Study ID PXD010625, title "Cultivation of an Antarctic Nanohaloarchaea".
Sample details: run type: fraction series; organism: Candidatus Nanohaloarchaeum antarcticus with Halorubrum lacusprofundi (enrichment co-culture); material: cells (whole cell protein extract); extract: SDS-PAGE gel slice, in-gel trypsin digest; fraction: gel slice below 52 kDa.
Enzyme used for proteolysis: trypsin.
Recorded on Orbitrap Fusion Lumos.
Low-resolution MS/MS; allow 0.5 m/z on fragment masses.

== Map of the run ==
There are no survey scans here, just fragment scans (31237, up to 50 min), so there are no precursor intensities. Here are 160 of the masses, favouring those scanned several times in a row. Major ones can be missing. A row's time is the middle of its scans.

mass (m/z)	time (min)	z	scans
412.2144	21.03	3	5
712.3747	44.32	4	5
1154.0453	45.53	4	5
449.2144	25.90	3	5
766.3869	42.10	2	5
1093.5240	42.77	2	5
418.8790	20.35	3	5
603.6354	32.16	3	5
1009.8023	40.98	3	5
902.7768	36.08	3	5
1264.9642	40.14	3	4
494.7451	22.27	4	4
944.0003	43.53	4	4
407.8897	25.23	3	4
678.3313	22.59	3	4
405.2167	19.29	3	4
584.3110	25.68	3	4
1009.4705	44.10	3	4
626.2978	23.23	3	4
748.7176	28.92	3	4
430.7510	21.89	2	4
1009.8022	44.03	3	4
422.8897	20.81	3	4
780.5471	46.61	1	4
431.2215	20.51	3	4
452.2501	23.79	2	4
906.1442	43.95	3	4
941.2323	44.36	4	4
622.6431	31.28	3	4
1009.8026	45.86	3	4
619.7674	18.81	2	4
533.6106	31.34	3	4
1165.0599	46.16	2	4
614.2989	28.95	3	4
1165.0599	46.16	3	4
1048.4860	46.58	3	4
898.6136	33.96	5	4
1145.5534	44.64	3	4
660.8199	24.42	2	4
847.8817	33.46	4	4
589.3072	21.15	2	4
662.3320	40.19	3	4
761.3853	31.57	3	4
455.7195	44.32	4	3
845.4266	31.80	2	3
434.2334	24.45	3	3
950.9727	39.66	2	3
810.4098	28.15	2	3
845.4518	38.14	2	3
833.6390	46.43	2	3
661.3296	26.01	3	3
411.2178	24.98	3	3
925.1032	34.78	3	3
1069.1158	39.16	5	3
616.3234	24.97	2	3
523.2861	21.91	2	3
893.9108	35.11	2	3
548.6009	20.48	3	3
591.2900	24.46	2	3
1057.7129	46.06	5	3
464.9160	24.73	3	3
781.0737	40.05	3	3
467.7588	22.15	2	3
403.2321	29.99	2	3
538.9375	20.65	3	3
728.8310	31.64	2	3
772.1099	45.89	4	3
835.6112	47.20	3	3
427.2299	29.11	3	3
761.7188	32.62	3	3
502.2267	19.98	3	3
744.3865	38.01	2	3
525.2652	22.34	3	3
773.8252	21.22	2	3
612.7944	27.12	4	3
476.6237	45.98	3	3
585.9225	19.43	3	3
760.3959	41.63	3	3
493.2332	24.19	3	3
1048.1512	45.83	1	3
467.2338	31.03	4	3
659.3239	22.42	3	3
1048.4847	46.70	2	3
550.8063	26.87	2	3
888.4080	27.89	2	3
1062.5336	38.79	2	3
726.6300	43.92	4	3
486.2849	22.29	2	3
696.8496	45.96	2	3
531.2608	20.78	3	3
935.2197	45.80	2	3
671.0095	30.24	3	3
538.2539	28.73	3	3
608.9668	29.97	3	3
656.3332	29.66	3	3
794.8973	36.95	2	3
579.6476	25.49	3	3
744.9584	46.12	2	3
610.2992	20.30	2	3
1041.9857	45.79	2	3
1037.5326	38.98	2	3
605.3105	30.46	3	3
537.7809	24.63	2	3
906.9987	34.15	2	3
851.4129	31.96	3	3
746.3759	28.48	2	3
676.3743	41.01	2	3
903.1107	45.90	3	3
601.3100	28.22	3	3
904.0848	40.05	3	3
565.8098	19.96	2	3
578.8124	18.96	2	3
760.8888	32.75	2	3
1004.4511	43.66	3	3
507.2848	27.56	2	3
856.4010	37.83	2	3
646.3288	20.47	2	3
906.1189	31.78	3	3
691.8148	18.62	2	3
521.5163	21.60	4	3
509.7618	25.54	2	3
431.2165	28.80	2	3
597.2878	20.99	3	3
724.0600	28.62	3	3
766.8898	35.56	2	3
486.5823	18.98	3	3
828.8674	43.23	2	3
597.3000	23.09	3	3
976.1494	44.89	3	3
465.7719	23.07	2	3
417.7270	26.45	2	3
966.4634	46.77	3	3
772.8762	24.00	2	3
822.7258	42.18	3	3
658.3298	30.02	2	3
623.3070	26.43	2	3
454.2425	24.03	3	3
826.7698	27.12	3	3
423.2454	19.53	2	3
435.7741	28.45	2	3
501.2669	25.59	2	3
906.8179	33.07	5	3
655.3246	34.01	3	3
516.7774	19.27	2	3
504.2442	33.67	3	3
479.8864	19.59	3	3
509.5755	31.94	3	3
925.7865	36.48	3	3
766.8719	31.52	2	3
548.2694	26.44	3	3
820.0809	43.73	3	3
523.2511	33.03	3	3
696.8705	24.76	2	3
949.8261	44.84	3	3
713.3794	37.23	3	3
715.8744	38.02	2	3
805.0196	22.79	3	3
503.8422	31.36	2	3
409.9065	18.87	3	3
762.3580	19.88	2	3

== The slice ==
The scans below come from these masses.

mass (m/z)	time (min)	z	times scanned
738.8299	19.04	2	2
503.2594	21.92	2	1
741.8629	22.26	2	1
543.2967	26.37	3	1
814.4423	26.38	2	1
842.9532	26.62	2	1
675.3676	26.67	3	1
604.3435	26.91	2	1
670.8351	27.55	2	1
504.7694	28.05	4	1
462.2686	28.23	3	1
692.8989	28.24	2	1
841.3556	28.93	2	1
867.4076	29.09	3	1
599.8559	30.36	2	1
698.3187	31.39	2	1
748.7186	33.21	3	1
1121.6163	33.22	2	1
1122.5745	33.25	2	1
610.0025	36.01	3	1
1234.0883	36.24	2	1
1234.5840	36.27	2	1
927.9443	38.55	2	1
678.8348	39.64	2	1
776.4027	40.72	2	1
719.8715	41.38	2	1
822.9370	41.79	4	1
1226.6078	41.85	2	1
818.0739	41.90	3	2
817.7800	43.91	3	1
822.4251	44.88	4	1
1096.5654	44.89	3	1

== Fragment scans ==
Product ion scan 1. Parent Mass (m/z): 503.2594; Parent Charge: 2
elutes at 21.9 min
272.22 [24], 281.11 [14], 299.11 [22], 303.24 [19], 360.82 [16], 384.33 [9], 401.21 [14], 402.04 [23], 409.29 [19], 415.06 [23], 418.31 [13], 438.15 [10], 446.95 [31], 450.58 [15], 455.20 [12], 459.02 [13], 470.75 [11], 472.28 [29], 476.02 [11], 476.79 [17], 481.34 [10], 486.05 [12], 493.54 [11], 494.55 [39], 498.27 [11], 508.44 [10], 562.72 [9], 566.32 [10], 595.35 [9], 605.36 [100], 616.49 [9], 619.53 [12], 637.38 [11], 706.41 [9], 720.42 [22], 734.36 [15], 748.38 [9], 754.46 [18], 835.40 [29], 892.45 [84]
Interpretation: IGDDPVHPR 99%
Fragment matches:
272.22  y2
409.29  y3
508.44  y4
605.36  y5
303.24  y5(2+)
720.42  y6
360.82  y6(2+)
835.40  y7
418.31  y7(2+)
892.45  y8
446.95  y8(2+)
401.21  b4
498.27  b5
734.36  b7
706.41  a7
494.55  p-H2O(2+)

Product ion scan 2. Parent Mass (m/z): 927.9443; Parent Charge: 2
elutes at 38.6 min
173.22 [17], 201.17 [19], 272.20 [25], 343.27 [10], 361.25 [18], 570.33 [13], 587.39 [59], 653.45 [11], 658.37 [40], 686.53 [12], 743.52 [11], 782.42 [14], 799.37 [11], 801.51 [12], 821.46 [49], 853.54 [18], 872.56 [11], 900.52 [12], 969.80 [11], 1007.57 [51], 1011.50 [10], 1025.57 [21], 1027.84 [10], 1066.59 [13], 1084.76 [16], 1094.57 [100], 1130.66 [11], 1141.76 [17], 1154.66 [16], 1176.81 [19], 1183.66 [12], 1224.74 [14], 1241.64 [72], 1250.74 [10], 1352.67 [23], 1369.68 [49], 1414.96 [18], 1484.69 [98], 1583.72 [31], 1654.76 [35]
Interpretation: TVAVDQFSWYAPEWR 99%
Fragment matches:
361.25  y2
587.39  y4
658.37  y5
821.46  y6
1007.57  y7
1094.57  y8
1241.64  y9
1369.68  y10
1484.69  y11
1583.72  y12
1654.76  y13
201.17  b2
272.20  b3
570.33  y4-NH3
1352.67  y10-NH3
1250.74  b11-H2O
173.22  a2
343.27  a4 or y2-H2O

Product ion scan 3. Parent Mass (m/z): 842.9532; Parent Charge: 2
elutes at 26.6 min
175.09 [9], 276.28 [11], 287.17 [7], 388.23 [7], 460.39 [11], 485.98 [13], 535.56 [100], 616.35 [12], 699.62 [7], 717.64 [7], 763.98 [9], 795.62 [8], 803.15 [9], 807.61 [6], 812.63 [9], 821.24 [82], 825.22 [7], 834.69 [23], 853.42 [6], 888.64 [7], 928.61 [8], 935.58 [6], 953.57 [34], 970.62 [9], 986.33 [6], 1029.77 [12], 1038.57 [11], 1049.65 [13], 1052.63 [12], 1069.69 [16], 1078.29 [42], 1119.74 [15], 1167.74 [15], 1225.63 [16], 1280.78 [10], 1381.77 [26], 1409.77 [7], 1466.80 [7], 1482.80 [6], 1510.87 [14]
Interpretation: (cam)-TQTLDVPRQEAITR 65% / (cam)-TQTIDVPRQEAITR 5% / something unlisted 30%
These differ only by I and L, which have the same mass.
Fragment matches under the best match:
175.09  y1
276.28  y2
460.39  y4
717.64  y6
970.62  y8
485.98  y8(2+)
1069.69  y9
535.56  y9(2+)
763.98  y13(2+)
287.17  b2
388.23  b3
616.35  b5
812.63  b7
1225.63  b10
1409.77  b12
1510.87  b13
953.57  y8-NH3
1052.63  y9-NH3
1167.74  y10-NH3
1280.78  y11-NH3
795.62  b7-NH3
1482.80  a13
1381.77  y12-NH3 or a12

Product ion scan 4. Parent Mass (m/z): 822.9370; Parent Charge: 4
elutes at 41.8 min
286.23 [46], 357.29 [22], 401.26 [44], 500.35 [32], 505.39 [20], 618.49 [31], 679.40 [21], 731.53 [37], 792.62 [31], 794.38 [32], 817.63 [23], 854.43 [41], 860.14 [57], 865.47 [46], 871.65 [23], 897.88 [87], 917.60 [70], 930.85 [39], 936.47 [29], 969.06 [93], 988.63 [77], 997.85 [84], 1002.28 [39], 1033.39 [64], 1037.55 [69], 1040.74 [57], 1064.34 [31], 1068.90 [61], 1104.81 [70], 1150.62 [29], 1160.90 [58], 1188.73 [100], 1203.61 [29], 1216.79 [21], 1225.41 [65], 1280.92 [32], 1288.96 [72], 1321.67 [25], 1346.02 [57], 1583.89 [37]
Interpretation: VADVDVLQEIAAAHDASPAQVSLAWLLSKDR 99%
Fragment matches:
505.39  y4
618.49  y5
731.53  y6
917.60  y7
988.63  y8
1188.73  y10
1583.89  y14
792.62  y14(2+)
871.65  y16(2+)
997.85  y18(2+)
1033.39  y19(2+)
1068.90  y20(2+)
1160.90  y22(2+)
1225.41  y23(2+)
860.14  y24(3+)
1346.02  y25(2+)
897.88  y25(3+)
930.85  y26(3+)
969.06  y27(3+)
1064.34  y30(3+)
286.23  b3
500.35  b5
1150.62  b23(2+)

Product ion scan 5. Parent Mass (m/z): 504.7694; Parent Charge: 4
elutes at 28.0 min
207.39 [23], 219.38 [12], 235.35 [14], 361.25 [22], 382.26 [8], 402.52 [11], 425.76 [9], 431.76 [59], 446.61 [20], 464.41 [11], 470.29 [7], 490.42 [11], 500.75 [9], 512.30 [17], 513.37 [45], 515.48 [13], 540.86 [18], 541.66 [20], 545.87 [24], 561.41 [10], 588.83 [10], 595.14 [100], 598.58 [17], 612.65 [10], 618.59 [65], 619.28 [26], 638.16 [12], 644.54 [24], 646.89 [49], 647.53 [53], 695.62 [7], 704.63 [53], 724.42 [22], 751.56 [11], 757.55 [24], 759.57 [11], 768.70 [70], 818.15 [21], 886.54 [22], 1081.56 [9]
Interpretation: YAFVKDPDGHEIEIVKR 99%
Fragment matches:
515.48  y4
644.54  y5
757.55  y6
886.54  y7
512.30  y8(2+)
540.86  y9(2+)
361.25  y9(3+)
598.58  y10(2+)
646.89  y11(2+)
431.76  y11(3+)
704.63  y12(2+)
470.29  y12(3+)
768.70  y13(2+)
818.15  y14(2+)
545.87  y14(3+)
595.14  y15(3+)
618.59  y16(3+)
382.26  b3
724.42  b6
751.56  b13(2+)
638.16  y11-H2O(2+)
695.62  y12-H2O(2+)
759.57  y13-H2O(2+)

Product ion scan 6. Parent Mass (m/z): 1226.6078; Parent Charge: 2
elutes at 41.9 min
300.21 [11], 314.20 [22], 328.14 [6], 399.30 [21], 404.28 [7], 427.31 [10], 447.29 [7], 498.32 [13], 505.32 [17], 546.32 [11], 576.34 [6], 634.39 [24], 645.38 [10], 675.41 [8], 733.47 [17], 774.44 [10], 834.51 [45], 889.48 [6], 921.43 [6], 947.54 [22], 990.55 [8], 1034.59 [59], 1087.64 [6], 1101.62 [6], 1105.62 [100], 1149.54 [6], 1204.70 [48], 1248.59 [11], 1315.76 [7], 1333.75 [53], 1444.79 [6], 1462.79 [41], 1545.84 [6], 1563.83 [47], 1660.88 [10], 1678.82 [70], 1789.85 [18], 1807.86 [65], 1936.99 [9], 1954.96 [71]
Interpretation: VVDLAFEDTEEVASLTVETATGR 99%
Fragment matches:
404.28  y4
505.32  y5
634.39  y6
733.47  y7
834.51  y8
947.54  y9
1034.59  y10
1105.62  y11
1204.70  y12
1333.75  y13
1462.79  y14
1563.83  y15
1678.82  y16
1807.86  y17
1954.96  y18
314.20  b3
427.31  b4
498.32  b5
645.38  b6
774.44  b7
889.48  b8
990.55  b9
1248.59  b11
1087.64  y11-H2O
1315.76  y13-H2O
1444.79  y14-H2O
1545.84  y15-H2O
1660.88  y16-H2O
1789.85  y17-H2O
1936.99  y18-H2O
1101.62  b10-H2O
399.30  a4

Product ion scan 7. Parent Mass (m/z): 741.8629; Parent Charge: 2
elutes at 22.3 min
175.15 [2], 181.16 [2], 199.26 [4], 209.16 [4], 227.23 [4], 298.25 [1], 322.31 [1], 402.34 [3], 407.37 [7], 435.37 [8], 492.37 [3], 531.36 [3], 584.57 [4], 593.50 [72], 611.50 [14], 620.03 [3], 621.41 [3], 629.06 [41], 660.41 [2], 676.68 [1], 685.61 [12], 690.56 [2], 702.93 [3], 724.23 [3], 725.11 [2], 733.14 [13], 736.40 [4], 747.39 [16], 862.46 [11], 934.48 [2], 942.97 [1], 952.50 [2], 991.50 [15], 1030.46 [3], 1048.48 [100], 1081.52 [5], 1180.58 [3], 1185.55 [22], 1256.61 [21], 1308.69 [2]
Interpretation: no peptide assigned

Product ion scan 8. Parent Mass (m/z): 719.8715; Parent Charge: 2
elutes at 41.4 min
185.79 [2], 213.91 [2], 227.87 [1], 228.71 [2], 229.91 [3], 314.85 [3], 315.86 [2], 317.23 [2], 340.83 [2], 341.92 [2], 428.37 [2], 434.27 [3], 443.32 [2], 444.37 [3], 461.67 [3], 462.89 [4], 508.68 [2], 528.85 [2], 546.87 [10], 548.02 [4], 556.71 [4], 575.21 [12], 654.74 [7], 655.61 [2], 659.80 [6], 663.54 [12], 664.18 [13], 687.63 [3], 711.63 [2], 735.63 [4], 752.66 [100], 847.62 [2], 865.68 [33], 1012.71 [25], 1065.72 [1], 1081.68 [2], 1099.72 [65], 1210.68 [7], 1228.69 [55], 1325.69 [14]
Interpretation: LPESFLPFFGER 99%
Fragment matches:
752.66  y6
865.68  y7
1012.71  y8
1099.72  y9
1228.69  y10
1325.69  y11
663.54  y11(2+)
687.63  b6
735.63  y6-NH3
847.62  y7-H2O
1081.68  y9-H2O
1210.68  y10-H2O
654.74  y11-H2O(2+)

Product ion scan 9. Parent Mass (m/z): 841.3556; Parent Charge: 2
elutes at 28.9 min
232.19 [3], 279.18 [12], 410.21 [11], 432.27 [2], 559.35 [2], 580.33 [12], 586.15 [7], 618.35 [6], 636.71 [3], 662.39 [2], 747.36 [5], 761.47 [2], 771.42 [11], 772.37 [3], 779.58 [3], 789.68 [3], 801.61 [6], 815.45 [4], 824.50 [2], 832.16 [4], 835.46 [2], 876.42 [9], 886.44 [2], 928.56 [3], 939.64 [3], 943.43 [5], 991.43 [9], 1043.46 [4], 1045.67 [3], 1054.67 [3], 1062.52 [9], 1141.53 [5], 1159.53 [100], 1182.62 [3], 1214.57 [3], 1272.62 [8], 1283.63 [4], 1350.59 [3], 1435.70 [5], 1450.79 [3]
Interpretation: YDMLPADEEGEAEGR 99%
Fragment matches:
232.19  y2
432.27  y4
618.35  y6
747.36  y7
876.42  y8
991.43  y9
1062.52  y10
1159.53  y11
580.33  y11(2+)
1272.62  y12
279.18  b2
410.21  b3
1450.79  b13
1141.53  y11-H2O

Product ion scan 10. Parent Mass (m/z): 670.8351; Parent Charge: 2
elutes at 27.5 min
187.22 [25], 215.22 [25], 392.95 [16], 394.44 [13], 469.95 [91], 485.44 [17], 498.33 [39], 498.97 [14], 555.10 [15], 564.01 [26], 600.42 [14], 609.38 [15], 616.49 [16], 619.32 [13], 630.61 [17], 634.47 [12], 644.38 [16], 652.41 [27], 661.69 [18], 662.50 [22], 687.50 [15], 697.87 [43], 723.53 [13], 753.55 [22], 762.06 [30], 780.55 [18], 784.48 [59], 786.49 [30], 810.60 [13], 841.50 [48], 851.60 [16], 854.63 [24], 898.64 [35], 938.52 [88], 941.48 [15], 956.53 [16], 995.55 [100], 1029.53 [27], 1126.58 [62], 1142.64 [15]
Interpretation: TLMGPGPSDVNPR 99%
Fragment matches:
485.44  y4
600.42  y5
687.50  y6
784.48  y7
392.95  y7(2+)
841.50  y8
938.52  y9
469.95  y9(2+)
995.55  y10
498.33  y10(2+)
1126.58  y11
564.01  y11(2+)
215.22  b2
187.22  a2

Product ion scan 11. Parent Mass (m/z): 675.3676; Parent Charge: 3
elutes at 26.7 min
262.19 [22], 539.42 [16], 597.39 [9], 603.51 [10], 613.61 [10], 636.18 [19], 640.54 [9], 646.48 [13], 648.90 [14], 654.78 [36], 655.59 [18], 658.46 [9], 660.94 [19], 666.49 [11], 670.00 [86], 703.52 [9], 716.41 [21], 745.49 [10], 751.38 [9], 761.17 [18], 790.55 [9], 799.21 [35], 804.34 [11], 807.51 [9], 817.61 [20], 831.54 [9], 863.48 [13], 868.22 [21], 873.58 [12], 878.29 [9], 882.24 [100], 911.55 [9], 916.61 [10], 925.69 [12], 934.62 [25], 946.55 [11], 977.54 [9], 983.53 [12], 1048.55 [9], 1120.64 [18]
Interpretation: RLHEIATTRDDLVLESR 99%
Fragment matches:
262.19  y2
603.51  y5
716.41  y6
831.54  y7
946.55  y8
878.29  y15(2+)
934.62  y16(2+)
597.39  b10(2+)
654.78  b11(2+)
761.17  b13(2+)
817.61  b14(2+)
882.24  b15(2+)
916.61  b16-H2O(2+)
925.69  b16(2+) or y16-H2O(2+)

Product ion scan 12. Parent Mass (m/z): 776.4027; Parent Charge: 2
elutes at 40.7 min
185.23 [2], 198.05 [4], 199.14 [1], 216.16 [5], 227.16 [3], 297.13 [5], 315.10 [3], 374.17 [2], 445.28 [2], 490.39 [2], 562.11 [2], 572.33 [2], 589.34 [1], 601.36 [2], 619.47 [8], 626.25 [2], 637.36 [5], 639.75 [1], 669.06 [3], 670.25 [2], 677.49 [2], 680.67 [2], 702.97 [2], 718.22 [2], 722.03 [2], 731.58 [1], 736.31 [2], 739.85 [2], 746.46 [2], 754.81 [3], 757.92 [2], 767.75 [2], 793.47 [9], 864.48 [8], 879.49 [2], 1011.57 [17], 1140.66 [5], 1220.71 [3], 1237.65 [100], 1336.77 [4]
Interpretation: NTVPEFAGVFLMAR 99%
Fragment matches:
637.36  y5
793.47  y7
864.48  y8
1011.57  y9
1140.66  y10
1237.65  y11
619.47  y11(2+)
1336.77  y12
669.06  y12(2+)
216.16  b2
315.10  b3
1220.71  y11-NH3
198.05  b2-H2O
297.13  b3-H2O

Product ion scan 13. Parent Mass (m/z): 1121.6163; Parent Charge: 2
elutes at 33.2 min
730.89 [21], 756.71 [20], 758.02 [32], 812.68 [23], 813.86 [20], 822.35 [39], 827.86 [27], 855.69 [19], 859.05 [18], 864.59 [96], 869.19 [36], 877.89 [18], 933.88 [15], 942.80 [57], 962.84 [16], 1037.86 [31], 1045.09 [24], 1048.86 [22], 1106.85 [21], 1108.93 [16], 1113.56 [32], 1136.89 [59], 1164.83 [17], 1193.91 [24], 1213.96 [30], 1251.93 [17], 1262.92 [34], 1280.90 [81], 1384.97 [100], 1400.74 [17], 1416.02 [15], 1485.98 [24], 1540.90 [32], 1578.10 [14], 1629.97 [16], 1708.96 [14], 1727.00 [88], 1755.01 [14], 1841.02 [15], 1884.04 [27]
Interpretation: LAHRYDAPIVGSPYTIELVK 99%
Fragment matches:
962.84  y8
1106.85  y10
1416.02  y13
756.71  b6
827.86  b7
1037.86  b9
1136.89  b10
1193.91  b11
1280.90  b12
1540.90  b14
1755.01  b16
1884.04  b17
942.80  b17(2+)
1048.86  b19(2+)
1262.92  b12-H2O
1108.93  a10

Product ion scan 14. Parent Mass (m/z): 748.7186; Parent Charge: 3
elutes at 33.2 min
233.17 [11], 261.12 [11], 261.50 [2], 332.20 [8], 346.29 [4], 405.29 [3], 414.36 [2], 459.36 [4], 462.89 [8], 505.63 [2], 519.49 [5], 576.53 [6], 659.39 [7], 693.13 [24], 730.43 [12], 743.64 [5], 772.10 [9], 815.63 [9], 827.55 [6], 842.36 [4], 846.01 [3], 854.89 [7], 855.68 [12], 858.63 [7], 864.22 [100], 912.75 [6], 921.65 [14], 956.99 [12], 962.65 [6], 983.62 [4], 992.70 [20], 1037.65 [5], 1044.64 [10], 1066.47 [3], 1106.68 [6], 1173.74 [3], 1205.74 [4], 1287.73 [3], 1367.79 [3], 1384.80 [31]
Interpretation: LFAADPSGTPNEWKATVIGGGR 99%
Fragment matches:
346.29  y4
459.36  y5
659.39  y7
730.43  y8
858.63  y9
1044.64  y10
1173.74  y11
1287.73  y12
1384.80  y13
693.13  y13(2+)
743.64  y14(2+)
772.10  y15(2+)
815.63  y16(2+)
864.22  y17(2+)
921.65  y18(2+)
956.99  y19(2+)
992.70  y20(2+)
261.12  b2
332.20  b3
1367.79  y13-NH3
855.68  y17-NH3(2+)
983.62  y20-H2O(2+)
842.36  b9-H2O
233.17  a2

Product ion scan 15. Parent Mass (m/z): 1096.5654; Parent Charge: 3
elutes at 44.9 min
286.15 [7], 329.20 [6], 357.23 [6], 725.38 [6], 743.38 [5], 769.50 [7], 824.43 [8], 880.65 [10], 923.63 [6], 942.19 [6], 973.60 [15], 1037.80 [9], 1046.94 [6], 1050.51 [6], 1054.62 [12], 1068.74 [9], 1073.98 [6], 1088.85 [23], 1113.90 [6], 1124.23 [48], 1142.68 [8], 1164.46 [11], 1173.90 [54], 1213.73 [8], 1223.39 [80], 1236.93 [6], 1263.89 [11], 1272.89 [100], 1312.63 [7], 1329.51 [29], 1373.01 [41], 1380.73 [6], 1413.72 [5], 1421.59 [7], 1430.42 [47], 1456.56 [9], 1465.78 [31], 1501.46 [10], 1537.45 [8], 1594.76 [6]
Interpretation: VDAAADSIVVVATEVSSQFEVDREGPVLLDR isolated at M+1 99%
Fragment matches:
769.50  y7
1054.62  y9
880.65  y15(2+)
973.60  y17(2+)
1088.85  y19(2+)
1124.23  y20(2+)
1173.90  y21(2+)
1223.39  y22(2+)
1272.89  y23(2+)
1329.51  y24(2+)
1373.01  y25(2+)
1430.42  y26(2+)
1465.78  y27(2+)
1501.46  y28(2+)
1594.76  y30(2+)
286.15  b3
357.23  b4
743.38  b8
1380.73  y12-NH3
1164.46  y21-H2O(2+)
1263.89  y23-H2O(2+)
725.38  b8-H2O
824.43  b9-H2O
923.63  b10-H2O
1050.51  b21-H2O(2+)
329.20  a4
1037.80  y18(2+) or y9-NH3

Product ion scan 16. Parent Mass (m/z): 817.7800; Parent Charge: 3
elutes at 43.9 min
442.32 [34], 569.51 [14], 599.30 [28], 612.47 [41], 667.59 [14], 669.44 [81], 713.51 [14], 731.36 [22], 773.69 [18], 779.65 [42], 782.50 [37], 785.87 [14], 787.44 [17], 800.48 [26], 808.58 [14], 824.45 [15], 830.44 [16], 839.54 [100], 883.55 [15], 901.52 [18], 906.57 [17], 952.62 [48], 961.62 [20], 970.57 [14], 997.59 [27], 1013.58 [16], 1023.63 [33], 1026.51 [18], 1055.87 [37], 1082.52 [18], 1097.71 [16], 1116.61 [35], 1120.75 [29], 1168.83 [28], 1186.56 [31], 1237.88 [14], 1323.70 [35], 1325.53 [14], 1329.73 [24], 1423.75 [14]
Interpretation: EAMPAVSTGSLGLDVALGIGGLPLGR 90%
Fragment matches:
442.32  y4
612.47  y6
669.44  y7
782.50  y8
839.54  y9
952.62  y10
1023.63  y11
1237.88  y13
883.55  y19(2+)
599.30  b6
787.44  b8
1329.73  b14
1026.51  b11-H2O

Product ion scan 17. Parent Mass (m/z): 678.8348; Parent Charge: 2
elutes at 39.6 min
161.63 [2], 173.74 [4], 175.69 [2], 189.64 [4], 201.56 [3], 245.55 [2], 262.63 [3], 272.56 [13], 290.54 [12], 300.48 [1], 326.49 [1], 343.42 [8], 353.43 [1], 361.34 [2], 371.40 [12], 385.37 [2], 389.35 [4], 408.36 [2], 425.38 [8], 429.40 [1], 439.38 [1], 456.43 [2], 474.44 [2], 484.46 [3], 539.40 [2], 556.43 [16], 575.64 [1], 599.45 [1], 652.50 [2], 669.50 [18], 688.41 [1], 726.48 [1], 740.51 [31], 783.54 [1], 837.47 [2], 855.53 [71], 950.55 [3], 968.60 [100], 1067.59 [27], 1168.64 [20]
Interpretation: GMTVLDALMYSR 99%
Fragment matches:
425.38  y3
556.43  y4
669.50  y5
740.51  y6
855.53  y7
968.60  y8
1067.59  y9
1168.64  y10
389.35  b4
539.40  y4-NH3
950.55  y8-H2O
371.40  b4-H2O
484.46  b5-H2O
599.45  b6-H2O
783.54  b8-H2O

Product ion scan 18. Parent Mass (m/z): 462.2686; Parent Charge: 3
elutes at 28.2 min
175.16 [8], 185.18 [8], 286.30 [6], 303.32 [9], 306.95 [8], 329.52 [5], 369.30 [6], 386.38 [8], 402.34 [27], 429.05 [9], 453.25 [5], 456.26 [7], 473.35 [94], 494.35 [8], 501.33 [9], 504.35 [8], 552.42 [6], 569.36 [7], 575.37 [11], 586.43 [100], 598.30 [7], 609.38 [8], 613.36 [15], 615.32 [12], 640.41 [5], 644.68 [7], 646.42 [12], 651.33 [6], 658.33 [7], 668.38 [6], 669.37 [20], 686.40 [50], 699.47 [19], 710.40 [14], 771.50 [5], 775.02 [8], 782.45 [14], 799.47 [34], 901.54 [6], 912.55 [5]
Interpretation: GKLSDNALIAVQR 99%
Fragment matches:
175.16  y1
303.32  y2
402.34  y3
473.35  y4
586.43  y5
699.47  y6
501.33  b5
615.32  b6
686.40  b7
799.47  b8
912.55  b9
286.30  y2-NH3
569.36  y5-NH3
369.30  b4-NH3
598.30  b6-NH3
668.38  b7-H2O
669.37  b7-NH3
782.45  b8-NH3

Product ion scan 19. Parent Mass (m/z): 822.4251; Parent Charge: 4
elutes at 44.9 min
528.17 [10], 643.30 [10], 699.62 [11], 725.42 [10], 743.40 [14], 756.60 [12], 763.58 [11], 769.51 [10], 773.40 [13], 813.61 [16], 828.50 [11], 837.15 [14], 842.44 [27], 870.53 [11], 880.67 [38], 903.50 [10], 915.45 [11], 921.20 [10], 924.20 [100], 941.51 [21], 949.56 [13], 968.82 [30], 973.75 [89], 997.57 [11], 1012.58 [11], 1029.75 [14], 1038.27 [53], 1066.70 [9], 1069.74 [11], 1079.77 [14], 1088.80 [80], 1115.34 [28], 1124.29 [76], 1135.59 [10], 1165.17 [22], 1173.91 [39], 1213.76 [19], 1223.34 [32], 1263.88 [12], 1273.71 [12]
Interpretation: VDAAADSIVVVATEVSSQFEVDREGPVLLDR 99%
Fragment matches:
769.51  y7
699.62  y12(2+)
837.15  y14(2+)
880.67  y15(2+)
924.20  y16(2+)
973.75  y17(2+)
1038.27  y18(2+)
1088.80  y19(2+)
1124.29  y20(2+)
1173.91  y21(2+)
1223.34  y22(2+)
743.40  b8
842.44  b9
941.51  b10
725.42  b8-H2O
1012.58  a11

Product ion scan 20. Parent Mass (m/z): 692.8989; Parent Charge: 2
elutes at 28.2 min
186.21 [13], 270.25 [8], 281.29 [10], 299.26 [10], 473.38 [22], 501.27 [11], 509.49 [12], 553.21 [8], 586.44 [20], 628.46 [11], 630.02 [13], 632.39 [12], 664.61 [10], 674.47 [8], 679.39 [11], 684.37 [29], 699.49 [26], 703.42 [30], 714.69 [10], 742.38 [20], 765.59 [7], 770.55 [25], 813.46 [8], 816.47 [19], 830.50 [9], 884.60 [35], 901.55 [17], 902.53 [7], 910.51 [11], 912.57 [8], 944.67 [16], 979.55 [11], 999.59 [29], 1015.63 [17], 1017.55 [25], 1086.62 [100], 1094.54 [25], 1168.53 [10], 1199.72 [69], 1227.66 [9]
Same neutral mass as scan 18, at another charge and at about the same time. Shared peaks include scan 18's b5, b9, y4, y5 and y6.
Interpretation: GKLSDNALIAVQR 99%
Fragment matches:
473.38  y4
586.44  y5
699.49  y6
770.55  y7
884.60  y8
999.59  y9
1086.62  y10
1199.72  y11
664.61  y12(2+)
186.21  b2
299.26  b3
501.27  b5
912.57  b9
281.29  b3-H2O

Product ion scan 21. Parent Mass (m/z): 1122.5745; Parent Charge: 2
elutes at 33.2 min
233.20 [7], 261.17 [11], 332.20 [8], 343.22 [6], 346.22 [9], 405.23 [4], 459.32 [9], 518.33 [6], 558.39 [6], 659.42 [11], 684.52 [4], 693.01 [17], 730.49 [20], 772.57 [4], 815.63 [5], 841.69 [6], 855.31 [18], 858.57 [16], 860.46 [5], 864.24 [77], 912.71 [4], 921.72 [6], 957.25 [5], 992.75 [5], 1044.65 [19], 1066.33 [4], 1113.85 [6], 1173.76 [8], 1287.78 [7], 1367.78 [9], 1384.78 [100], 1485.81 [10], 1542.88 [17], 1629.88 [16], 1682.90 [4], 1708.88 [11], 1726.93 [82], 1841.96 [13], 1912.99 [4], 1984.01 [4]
Same neutral mass as scan 14, in a different charge state and at about the same time. Shared peaks include scan 14's y12, y13, y13(2+), y16(2+), y17(2+), y18(2+), y19(2+) and y20(2+).
Interpretation: LFAADPSGTPNEWKATVIGGGR 99%
Fragment matches:
346.22  y4
459.32  y5
558.39  y6
659.42  y7
730.49  y8
858.57  y9
1044.65  y10
1173.76  y11
1287.78  y12
1384.78  y13
693.01  y13(2+)
1485.81  y14
1542.88  y15
1629.88  y16
815.63  y16(2+)
1726.93  y17
864.24  y17(2+)
1841.96  y18
921.72  y18(2+)
1912.99  y19
957.25  y19(2+)
1984.01  y20
992.75  y20(2+)
1066.33  y21(2+)
261.17  b2
332.20  b3
518.33  b5
860.46  b9
1367.78  y13-NH3
1708.88  y17-H2O
912.71  y18-H2O(2+)
233.20  a2
1113.85  p-H2O(2+)

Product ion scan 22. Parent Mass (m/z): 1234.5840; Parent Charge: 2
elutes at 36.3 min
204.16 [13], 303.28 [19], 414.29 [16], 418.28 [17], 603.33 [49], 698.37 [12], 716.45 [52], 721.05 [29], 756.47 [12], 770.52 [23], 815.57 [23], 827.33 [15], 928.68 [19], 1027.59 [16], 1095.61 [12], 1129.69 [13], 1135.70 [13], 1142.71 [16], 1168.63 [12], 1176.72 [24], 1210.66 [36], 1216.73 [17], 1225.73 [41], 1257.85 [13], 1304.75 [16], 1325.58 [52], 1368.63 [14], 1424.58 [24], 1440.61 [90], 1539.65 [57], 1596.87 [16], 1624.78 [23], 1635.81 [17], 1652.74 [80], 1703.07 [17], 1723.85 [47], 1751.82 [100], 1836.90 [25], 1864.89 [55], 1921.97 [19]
Interpretation: DGLYTEMREDDDVLVLGQDVGK isolated at M+1 99%
Fragment matches:
204.16  y2
303.28  y3
418.28  y4
603.33  y6
716.45  y7
815.57  y8
928.68  y9
1027.59  y10
1142.71  y11
1257.85  y12
1176.72  y21(2+)
1095.61  b9
1210.66  b10
1325.58  b11
1440.61  b12
721.05  b12(2+)
1539.65  b13
770.52  b13(2+)
1652.74  b14
1751.82  b15
1864.89  b16
1921.97  b17
698.37  y7-H2O
1635.81  b14-NH3
1624.78  a14
1723.85  a15
1836.90  a16

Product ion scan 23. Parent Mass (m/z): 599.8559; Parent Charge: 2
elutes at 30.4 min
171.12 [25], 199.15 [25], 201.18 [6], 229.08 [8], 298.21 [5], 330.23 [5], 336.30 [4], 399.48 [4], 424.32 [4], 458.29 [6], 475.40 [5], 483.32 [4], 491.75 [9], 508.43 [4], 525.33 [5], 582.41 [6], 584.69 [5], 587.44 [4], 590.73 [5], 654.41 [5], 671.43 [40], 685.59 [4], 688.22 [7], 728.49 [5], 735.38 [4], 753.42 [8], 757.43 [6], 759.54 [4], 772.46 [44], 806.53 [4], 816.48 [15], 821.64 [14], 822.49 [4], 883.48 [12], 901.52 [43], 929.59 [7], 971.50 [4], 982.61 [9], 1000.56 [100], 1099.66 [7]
Interpretation: VVVETPVNLTK 99%
Fragment matches:
475.40  y4
671.43  y6
336.30  y6(2+)
772.46  y7
901.52  y8
1000.56  y9
1099.66  y10
199.15  b2
298.21  b3
458.29  y4-NH3
654.41  y6-NH3
883.48  y8-H2O
982.61  y9-H2O
491.75  y9-H2O(2+)
171.12  a2

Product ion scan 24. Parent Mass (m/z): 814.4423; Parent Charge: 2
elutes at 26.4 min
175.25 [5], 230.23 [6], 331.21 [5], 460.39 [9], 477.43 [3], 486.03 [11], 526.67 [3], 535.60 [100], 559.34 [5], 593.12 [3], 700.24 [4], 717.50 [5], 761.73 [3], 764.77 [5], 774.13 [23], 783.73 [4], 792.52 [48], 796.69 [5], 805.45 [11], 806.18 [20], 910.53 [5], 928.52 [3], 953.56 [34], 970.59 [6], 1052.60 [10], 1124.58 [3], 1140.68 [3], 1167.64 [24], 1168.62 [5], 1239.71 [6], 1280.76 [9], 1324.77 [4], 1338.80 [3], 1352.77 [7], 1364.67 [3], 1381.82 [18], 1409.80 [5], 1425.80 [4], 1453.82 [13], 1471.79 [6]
Interpretation: TQTLDVPRQEAITR 70% / TQTIDVPRQEAITR 30%
These differ only by I and L, which have the same mass.
Fragment matches under the best match:
175.25  y1
460.39  y4
717.50  y6
970.59  y8
486.03  y8(2+)
535.60  y9(2+)
593.12  y10(2+)
230.23  b2
331.21  b3
559.34  b5
1168.62  b10
1239.71  b11
1352.77  b12
1453.82  b13
953.56  y8-NH3
1052.60  y9-NH3
1167.64  y10-NH3
1280.76  y11-NH3
1381.82  y12-NH3
1140.68  a10
1324.77  a12
1425.80  a13
805.45  p-H2O(2+)

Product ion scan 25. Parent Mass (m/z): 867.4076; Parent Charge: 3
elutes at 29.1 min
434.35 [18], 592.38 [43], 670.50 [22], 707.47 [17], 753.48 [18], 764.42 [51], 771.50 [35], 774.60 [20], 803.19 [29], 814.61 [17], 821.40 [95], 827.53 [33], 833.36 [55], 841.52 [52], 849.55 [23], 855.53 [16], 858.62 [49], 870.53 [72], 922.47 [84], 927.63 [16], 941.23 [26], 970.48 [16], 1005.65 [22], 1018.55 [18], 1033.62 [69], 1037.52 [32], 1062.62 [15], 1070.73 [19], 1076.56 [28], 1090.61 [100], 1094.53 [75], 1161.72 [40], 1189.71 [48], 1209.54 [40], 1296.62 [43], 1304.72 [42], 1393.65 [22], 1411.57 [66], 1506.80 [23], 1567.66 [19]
Interpretation: LTDRLATVYGVDSDGDTGGDSAASTR 99%
Fragment matches:
434.35  y4
592.38  y6
707.47  y7
764.42  y8
821.40  y9
922.47  y10
1037.52  y11
1094.53  y12
1209.54  y13
1296.62  y14
1411.57  y15
1567.66  y17
670.50  b6
771.50  b7
870.53  b8
1033.62  b9
1090.61  b10
1189.71  b11
1304.72  b12
1506.80  b14
1076.56  y12-H2O
753.48  b7-H2O
1062.62  a10
1161.72  a11

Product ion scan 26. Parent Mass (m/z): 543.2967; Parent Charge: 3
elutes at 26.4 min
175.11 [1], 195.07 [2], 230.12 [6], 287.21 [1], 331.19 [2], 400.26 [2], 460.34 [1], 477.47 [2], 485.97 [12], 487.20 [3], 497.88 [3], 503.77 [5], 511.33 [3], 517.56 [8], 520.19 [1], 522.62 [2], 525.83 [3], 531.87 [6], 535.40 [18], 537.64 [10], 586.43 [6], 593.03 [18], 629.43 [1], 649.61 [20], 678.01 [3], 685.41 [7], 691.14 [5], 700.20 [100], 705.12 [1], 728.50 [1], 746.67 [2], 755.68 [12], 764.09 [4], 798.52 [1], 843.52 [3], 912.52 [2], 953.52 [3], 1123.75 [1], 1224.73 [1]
Interpretation: TQTLDVPRQEAITR 70% / TQTIDVPRQEAITR 30%
These differ only by I and L, which have the same mass.
Fragment matches under the best match:
485.97  y8(2+)
535.40  y9(2+)
593.03  y10(2+)
649.61  y11(2+)
700.20  y12(2+)
764.09  y13(2+)
230.12  b2
953.52  y8-NH3
511.33  b9-H2O(2+)
755.68  y13-NH3(2+) or b7
537.64  p-H2O(3+)

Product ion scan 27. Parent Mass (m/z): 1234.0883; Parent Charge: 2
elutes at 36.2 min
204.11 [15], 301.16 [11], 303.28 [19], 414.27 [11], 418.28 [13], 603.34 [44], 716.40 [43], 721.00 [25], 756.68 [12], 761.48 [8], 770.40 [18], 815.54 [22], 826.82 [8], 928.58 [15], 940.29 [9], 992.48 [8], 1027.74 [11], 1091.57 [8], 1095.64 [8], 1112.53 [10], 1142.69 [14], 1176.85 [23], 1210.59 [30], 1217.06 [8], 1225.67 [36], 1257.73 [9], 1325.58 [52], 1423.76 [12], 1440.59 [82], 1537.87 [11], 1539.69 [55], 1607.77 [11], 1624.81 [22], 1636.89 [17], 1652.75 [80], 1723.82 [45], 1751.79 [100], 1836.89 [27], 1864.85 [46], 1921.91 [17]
Interpretation: DGLYTEMREDDDVLVLGQDVGK 99%
Fragment matches:
204.11  y2
303.28  y3
418.28  y4
603.34  y6
716.40  y7
815.54  y8
928.58  y9
1027.74  y10
1142.69  y11
1257.73  y12
1091.57  y19(2+)
1176.85  y21(2+)
1095.64  b9
1210.59  b10
1325.58  b11
1440.59  b12
721.00  b12(2+)
1539.69  b13
770.40  b13(2+)
1652.75  b14
826.82  b14(2+)
1751.79  b15
1864.85  b16
1921.91  b17
761.48  b13-H2O(2+)
1624.81  a14
1723.82  a15
1836.89  a16

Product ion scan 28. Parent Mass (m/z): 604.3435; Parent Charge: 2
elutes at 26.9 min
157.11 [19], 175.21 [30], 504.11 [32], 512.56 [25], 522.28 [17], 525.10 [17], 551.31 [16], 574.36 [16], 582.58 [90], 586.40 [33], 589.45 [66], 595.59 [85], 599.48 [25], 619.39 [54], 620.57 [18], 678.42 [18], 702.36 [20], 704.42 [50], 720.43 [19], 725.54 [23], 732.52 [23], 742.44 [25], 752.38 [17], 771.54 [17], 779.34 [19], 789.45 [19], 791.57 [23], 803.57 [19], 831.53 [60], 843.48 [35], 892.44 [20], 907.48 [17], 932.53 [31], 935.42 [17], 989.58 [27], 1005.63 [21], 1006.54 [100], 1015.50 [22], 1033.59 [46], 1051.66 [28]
Interpretation: AIYRDLVTTR 99%
Fragment matches:
175.21  y1
589.45  y5
704.42  y6
512.56  y8(2+)
619.39  b5
732.52  b6
831.53  b7
932.53  b8
1033.59  b9
843.48  y7-NH3
1006.54  y8-NH3
803.57  a7
157.11  y1-H2O or a2
1005.63  y8-H2O or a9
595.59  p-H2O(2+)
620.57  b5 iso1

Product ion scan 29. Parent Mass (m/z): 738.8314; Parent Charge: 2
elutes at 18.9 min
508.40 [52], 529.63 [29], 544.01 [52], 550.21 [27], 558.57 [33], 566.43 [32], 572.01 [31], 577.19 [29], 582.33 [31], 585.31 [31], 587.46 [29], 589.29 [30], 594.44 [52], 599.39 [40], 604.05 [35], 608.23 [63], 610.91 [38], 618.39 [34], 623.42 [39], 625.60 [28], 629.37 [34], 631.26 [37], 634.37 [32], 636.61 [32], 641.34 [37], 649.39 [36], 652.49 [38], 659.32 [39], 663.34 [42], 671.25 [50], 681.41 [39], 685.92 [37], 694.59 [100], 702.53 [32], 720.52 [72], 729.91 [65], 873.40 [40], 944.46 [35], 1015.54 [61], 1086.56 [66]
Interpretation: ARAKDESDAAAEGDA 99%
Fragment matches:
625.60  y13(2+)
671.25  b6
873.40  b8
944.46  b9
1015.54  b10
1086.56  b11
729.91  p-H2O(2+)

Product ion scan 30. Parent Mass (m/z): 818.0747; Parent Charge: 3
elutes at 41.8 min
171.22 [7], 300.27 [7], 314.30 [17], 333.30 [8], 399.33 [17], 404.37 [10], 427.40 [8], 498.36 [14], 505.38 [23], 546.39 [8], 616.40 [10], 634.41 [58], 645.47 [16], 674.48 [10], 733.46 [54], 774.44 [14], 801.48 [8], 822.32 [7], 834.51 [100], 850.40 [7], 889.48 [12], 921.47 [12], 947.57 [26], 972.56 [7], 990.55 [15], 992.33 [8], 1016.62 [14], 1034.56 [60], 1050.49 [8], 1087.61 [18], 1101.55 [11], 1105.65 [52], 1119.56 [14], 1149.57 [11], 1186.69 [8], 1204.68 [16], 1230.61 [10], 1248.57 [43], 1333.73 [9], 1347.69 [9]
Same neutral mass as scan 6, at another charge and at about the same time. The peaks in common include that scan's y6, y7, y8, y9, y10, y11, y12 and y13.
Interpretation: VVDLAFEDTEEVASLTVETATGR 99%
Fragment matches:
333.30  y3
404.37  y4
505.38  y5
634.41  y6
733.46  y7
834.51  y8
947.57  y9
1034.56  y10
1105.65  y11
1204.68  y12
1333.73  y13
314.30  b3
427.40  b4
498.36  b5
645.47  b6
774.44  b7
889.48  b8
990.55  b9
1119.56  b10
1248.57  b11
1347.69  b12
674.48  b12(2+)
616.40  y6-H2O
1016.62  y10-H2O
1087.61  y11-H2O
1186.69  y12-H2O
972.56  b9-H2O
1101.55  b10-H2O
1230.61  b11-H2O
171.22  a2
399.33  a4

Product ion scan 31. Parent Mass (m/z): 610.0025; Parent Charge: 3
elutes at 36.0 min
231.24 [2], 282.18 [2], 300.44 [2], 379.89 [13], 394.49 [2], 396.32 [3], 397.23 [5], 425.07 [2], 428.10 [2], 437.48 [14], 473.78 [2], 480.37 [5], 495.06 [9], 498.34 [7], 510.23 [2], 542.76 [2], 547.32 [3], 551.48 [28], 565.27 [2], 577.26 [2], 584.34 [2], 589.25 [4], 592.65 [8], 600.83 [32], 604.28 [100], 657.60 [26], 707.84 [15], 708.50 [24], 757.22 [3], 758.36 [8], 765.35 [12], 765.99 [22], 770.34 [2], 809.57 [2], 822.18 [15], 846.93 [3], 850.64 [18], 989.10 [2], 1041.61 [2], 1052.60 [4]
Interpretation: QGLDTLVIDDGGSLLRR 99%
Fragment matches:
758.36  y7
379.89  y7(2+)
437.48  y8(2+)
495.06  y9(2+)
551.48  y10(2+)
600.83  y11(2+)
657.60  y12(2+)
707.84  y13(2+)
765.35  y14(2+)
822.18  y15(2+)
850.64  y16(2+)
396.32  b4-H2O
397.23  b4-NH3
498.34  b5-NH3
1052.60  b10-H2O
592.65  b12(2+) or y11-NH3(2+)
604.28  p-H2O(3+)

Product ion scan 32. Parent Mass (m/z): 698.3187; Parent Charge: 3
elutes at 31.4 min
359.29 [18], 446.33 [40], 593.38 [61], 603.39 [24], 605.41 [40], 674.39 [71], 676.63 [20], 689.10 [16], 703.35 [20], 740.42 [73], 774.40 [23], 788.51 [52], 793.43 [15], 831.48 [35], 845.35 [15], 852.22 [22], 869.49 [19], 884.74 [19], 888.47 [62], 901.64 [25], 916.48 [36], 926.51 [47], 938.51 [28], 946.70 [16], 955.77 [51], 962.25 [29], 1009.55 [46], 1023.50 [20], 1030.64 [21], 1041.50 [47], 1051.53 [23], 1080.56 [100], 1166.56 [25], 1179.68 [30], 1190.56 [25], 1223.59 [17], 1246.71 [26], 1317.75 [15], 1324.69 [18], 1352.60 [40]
Interpretation: YLRGDPEGYDGEFFSPSR isolated at M+1 99%
Fragment matches:
359.29  y3
446.33  y4
593.38  y5
740.42  y6
869.49  y7
926.51  y8
1041.50  y9
605.41  b5
831.48  b7
888.47  b8
1051.53  b9
1166.56  b10
1223.59  b11
1352.60  b12
674.39  a6
1023.50  y9-H2O or a9

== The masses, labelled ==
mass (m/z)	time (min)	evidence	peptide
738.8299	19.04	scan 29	ARAKDESDAAAEGDA
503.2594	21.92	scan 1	IGDDPVHPR
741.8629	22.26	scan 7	unassigned
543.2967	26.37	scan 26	TQTLDVPRQEAITR (I or L uncertain)
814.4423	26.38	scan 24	TQTLDVPRQEAITR (I or L uncertain)
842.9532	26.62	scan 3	(cam)-TQTLDVPRQEAITR (uncertain)
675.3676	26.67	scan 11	RLHEIATTRDDLVLESR
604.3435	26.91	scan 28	AIYRDLVTTR
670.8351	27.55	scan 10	TLMGPGPSDVNPR
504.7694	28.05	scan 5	YAFVKDPDGHEIEIVKR
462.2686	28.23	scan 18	GKLSDNALIAVQR
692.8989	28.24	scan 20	GKLSDNALIAVQR
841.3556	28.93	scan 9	YDMLPADEEGEAEGR
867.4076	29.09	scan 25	LTDRLATVYGVDSDGDTGGDSAASTR
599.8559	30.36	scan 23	VVVETPVNLTK
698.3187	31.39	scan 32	YLRGDPEGYDGEFFSPSR isolated at M+1
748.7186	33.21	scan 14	LFAADPSGTPNEWKATVIGGGR
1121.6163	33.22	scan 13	LAHRYDAPIVGSPYTIELVK
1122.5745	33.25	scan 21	LFAADPSGTPNEWKATVIGGGR
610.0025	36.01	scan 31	QGLDTLVIDDGGSLLRR
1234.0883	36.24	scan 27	DGLYTEMREDDDVLVLGQDVGK
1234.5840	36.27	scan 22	DGLYTEMREDDDVLVLGQDVGK isolated at M+1
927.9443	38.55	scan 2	TVAVDQFSWYAPEWR
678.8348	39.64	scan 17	GMTVLDALMYSR
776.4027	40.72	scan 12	NTVPEFAGVFLMAR
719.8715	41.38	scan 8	LPESFLPFFGER
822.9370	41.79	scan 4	VADVDVLQEIAAAHDASPAQVSLAWLLSKDR
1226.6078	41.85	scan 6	VVDLAFEDTEEVASLTVETATGR
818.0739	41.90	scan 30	VVDLAFEDTEEVASLTVETATGR
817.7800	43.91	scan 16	EAMPAVSTGSLGLDVALGIGGLPLGR
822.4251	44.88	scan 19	VDAAADSIVVVATEVSSQFEVDREGPVLLDR
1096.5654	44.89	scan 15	VDAAADSIVVVATEVSSQFEVDREGPVLLDR isolated at M+1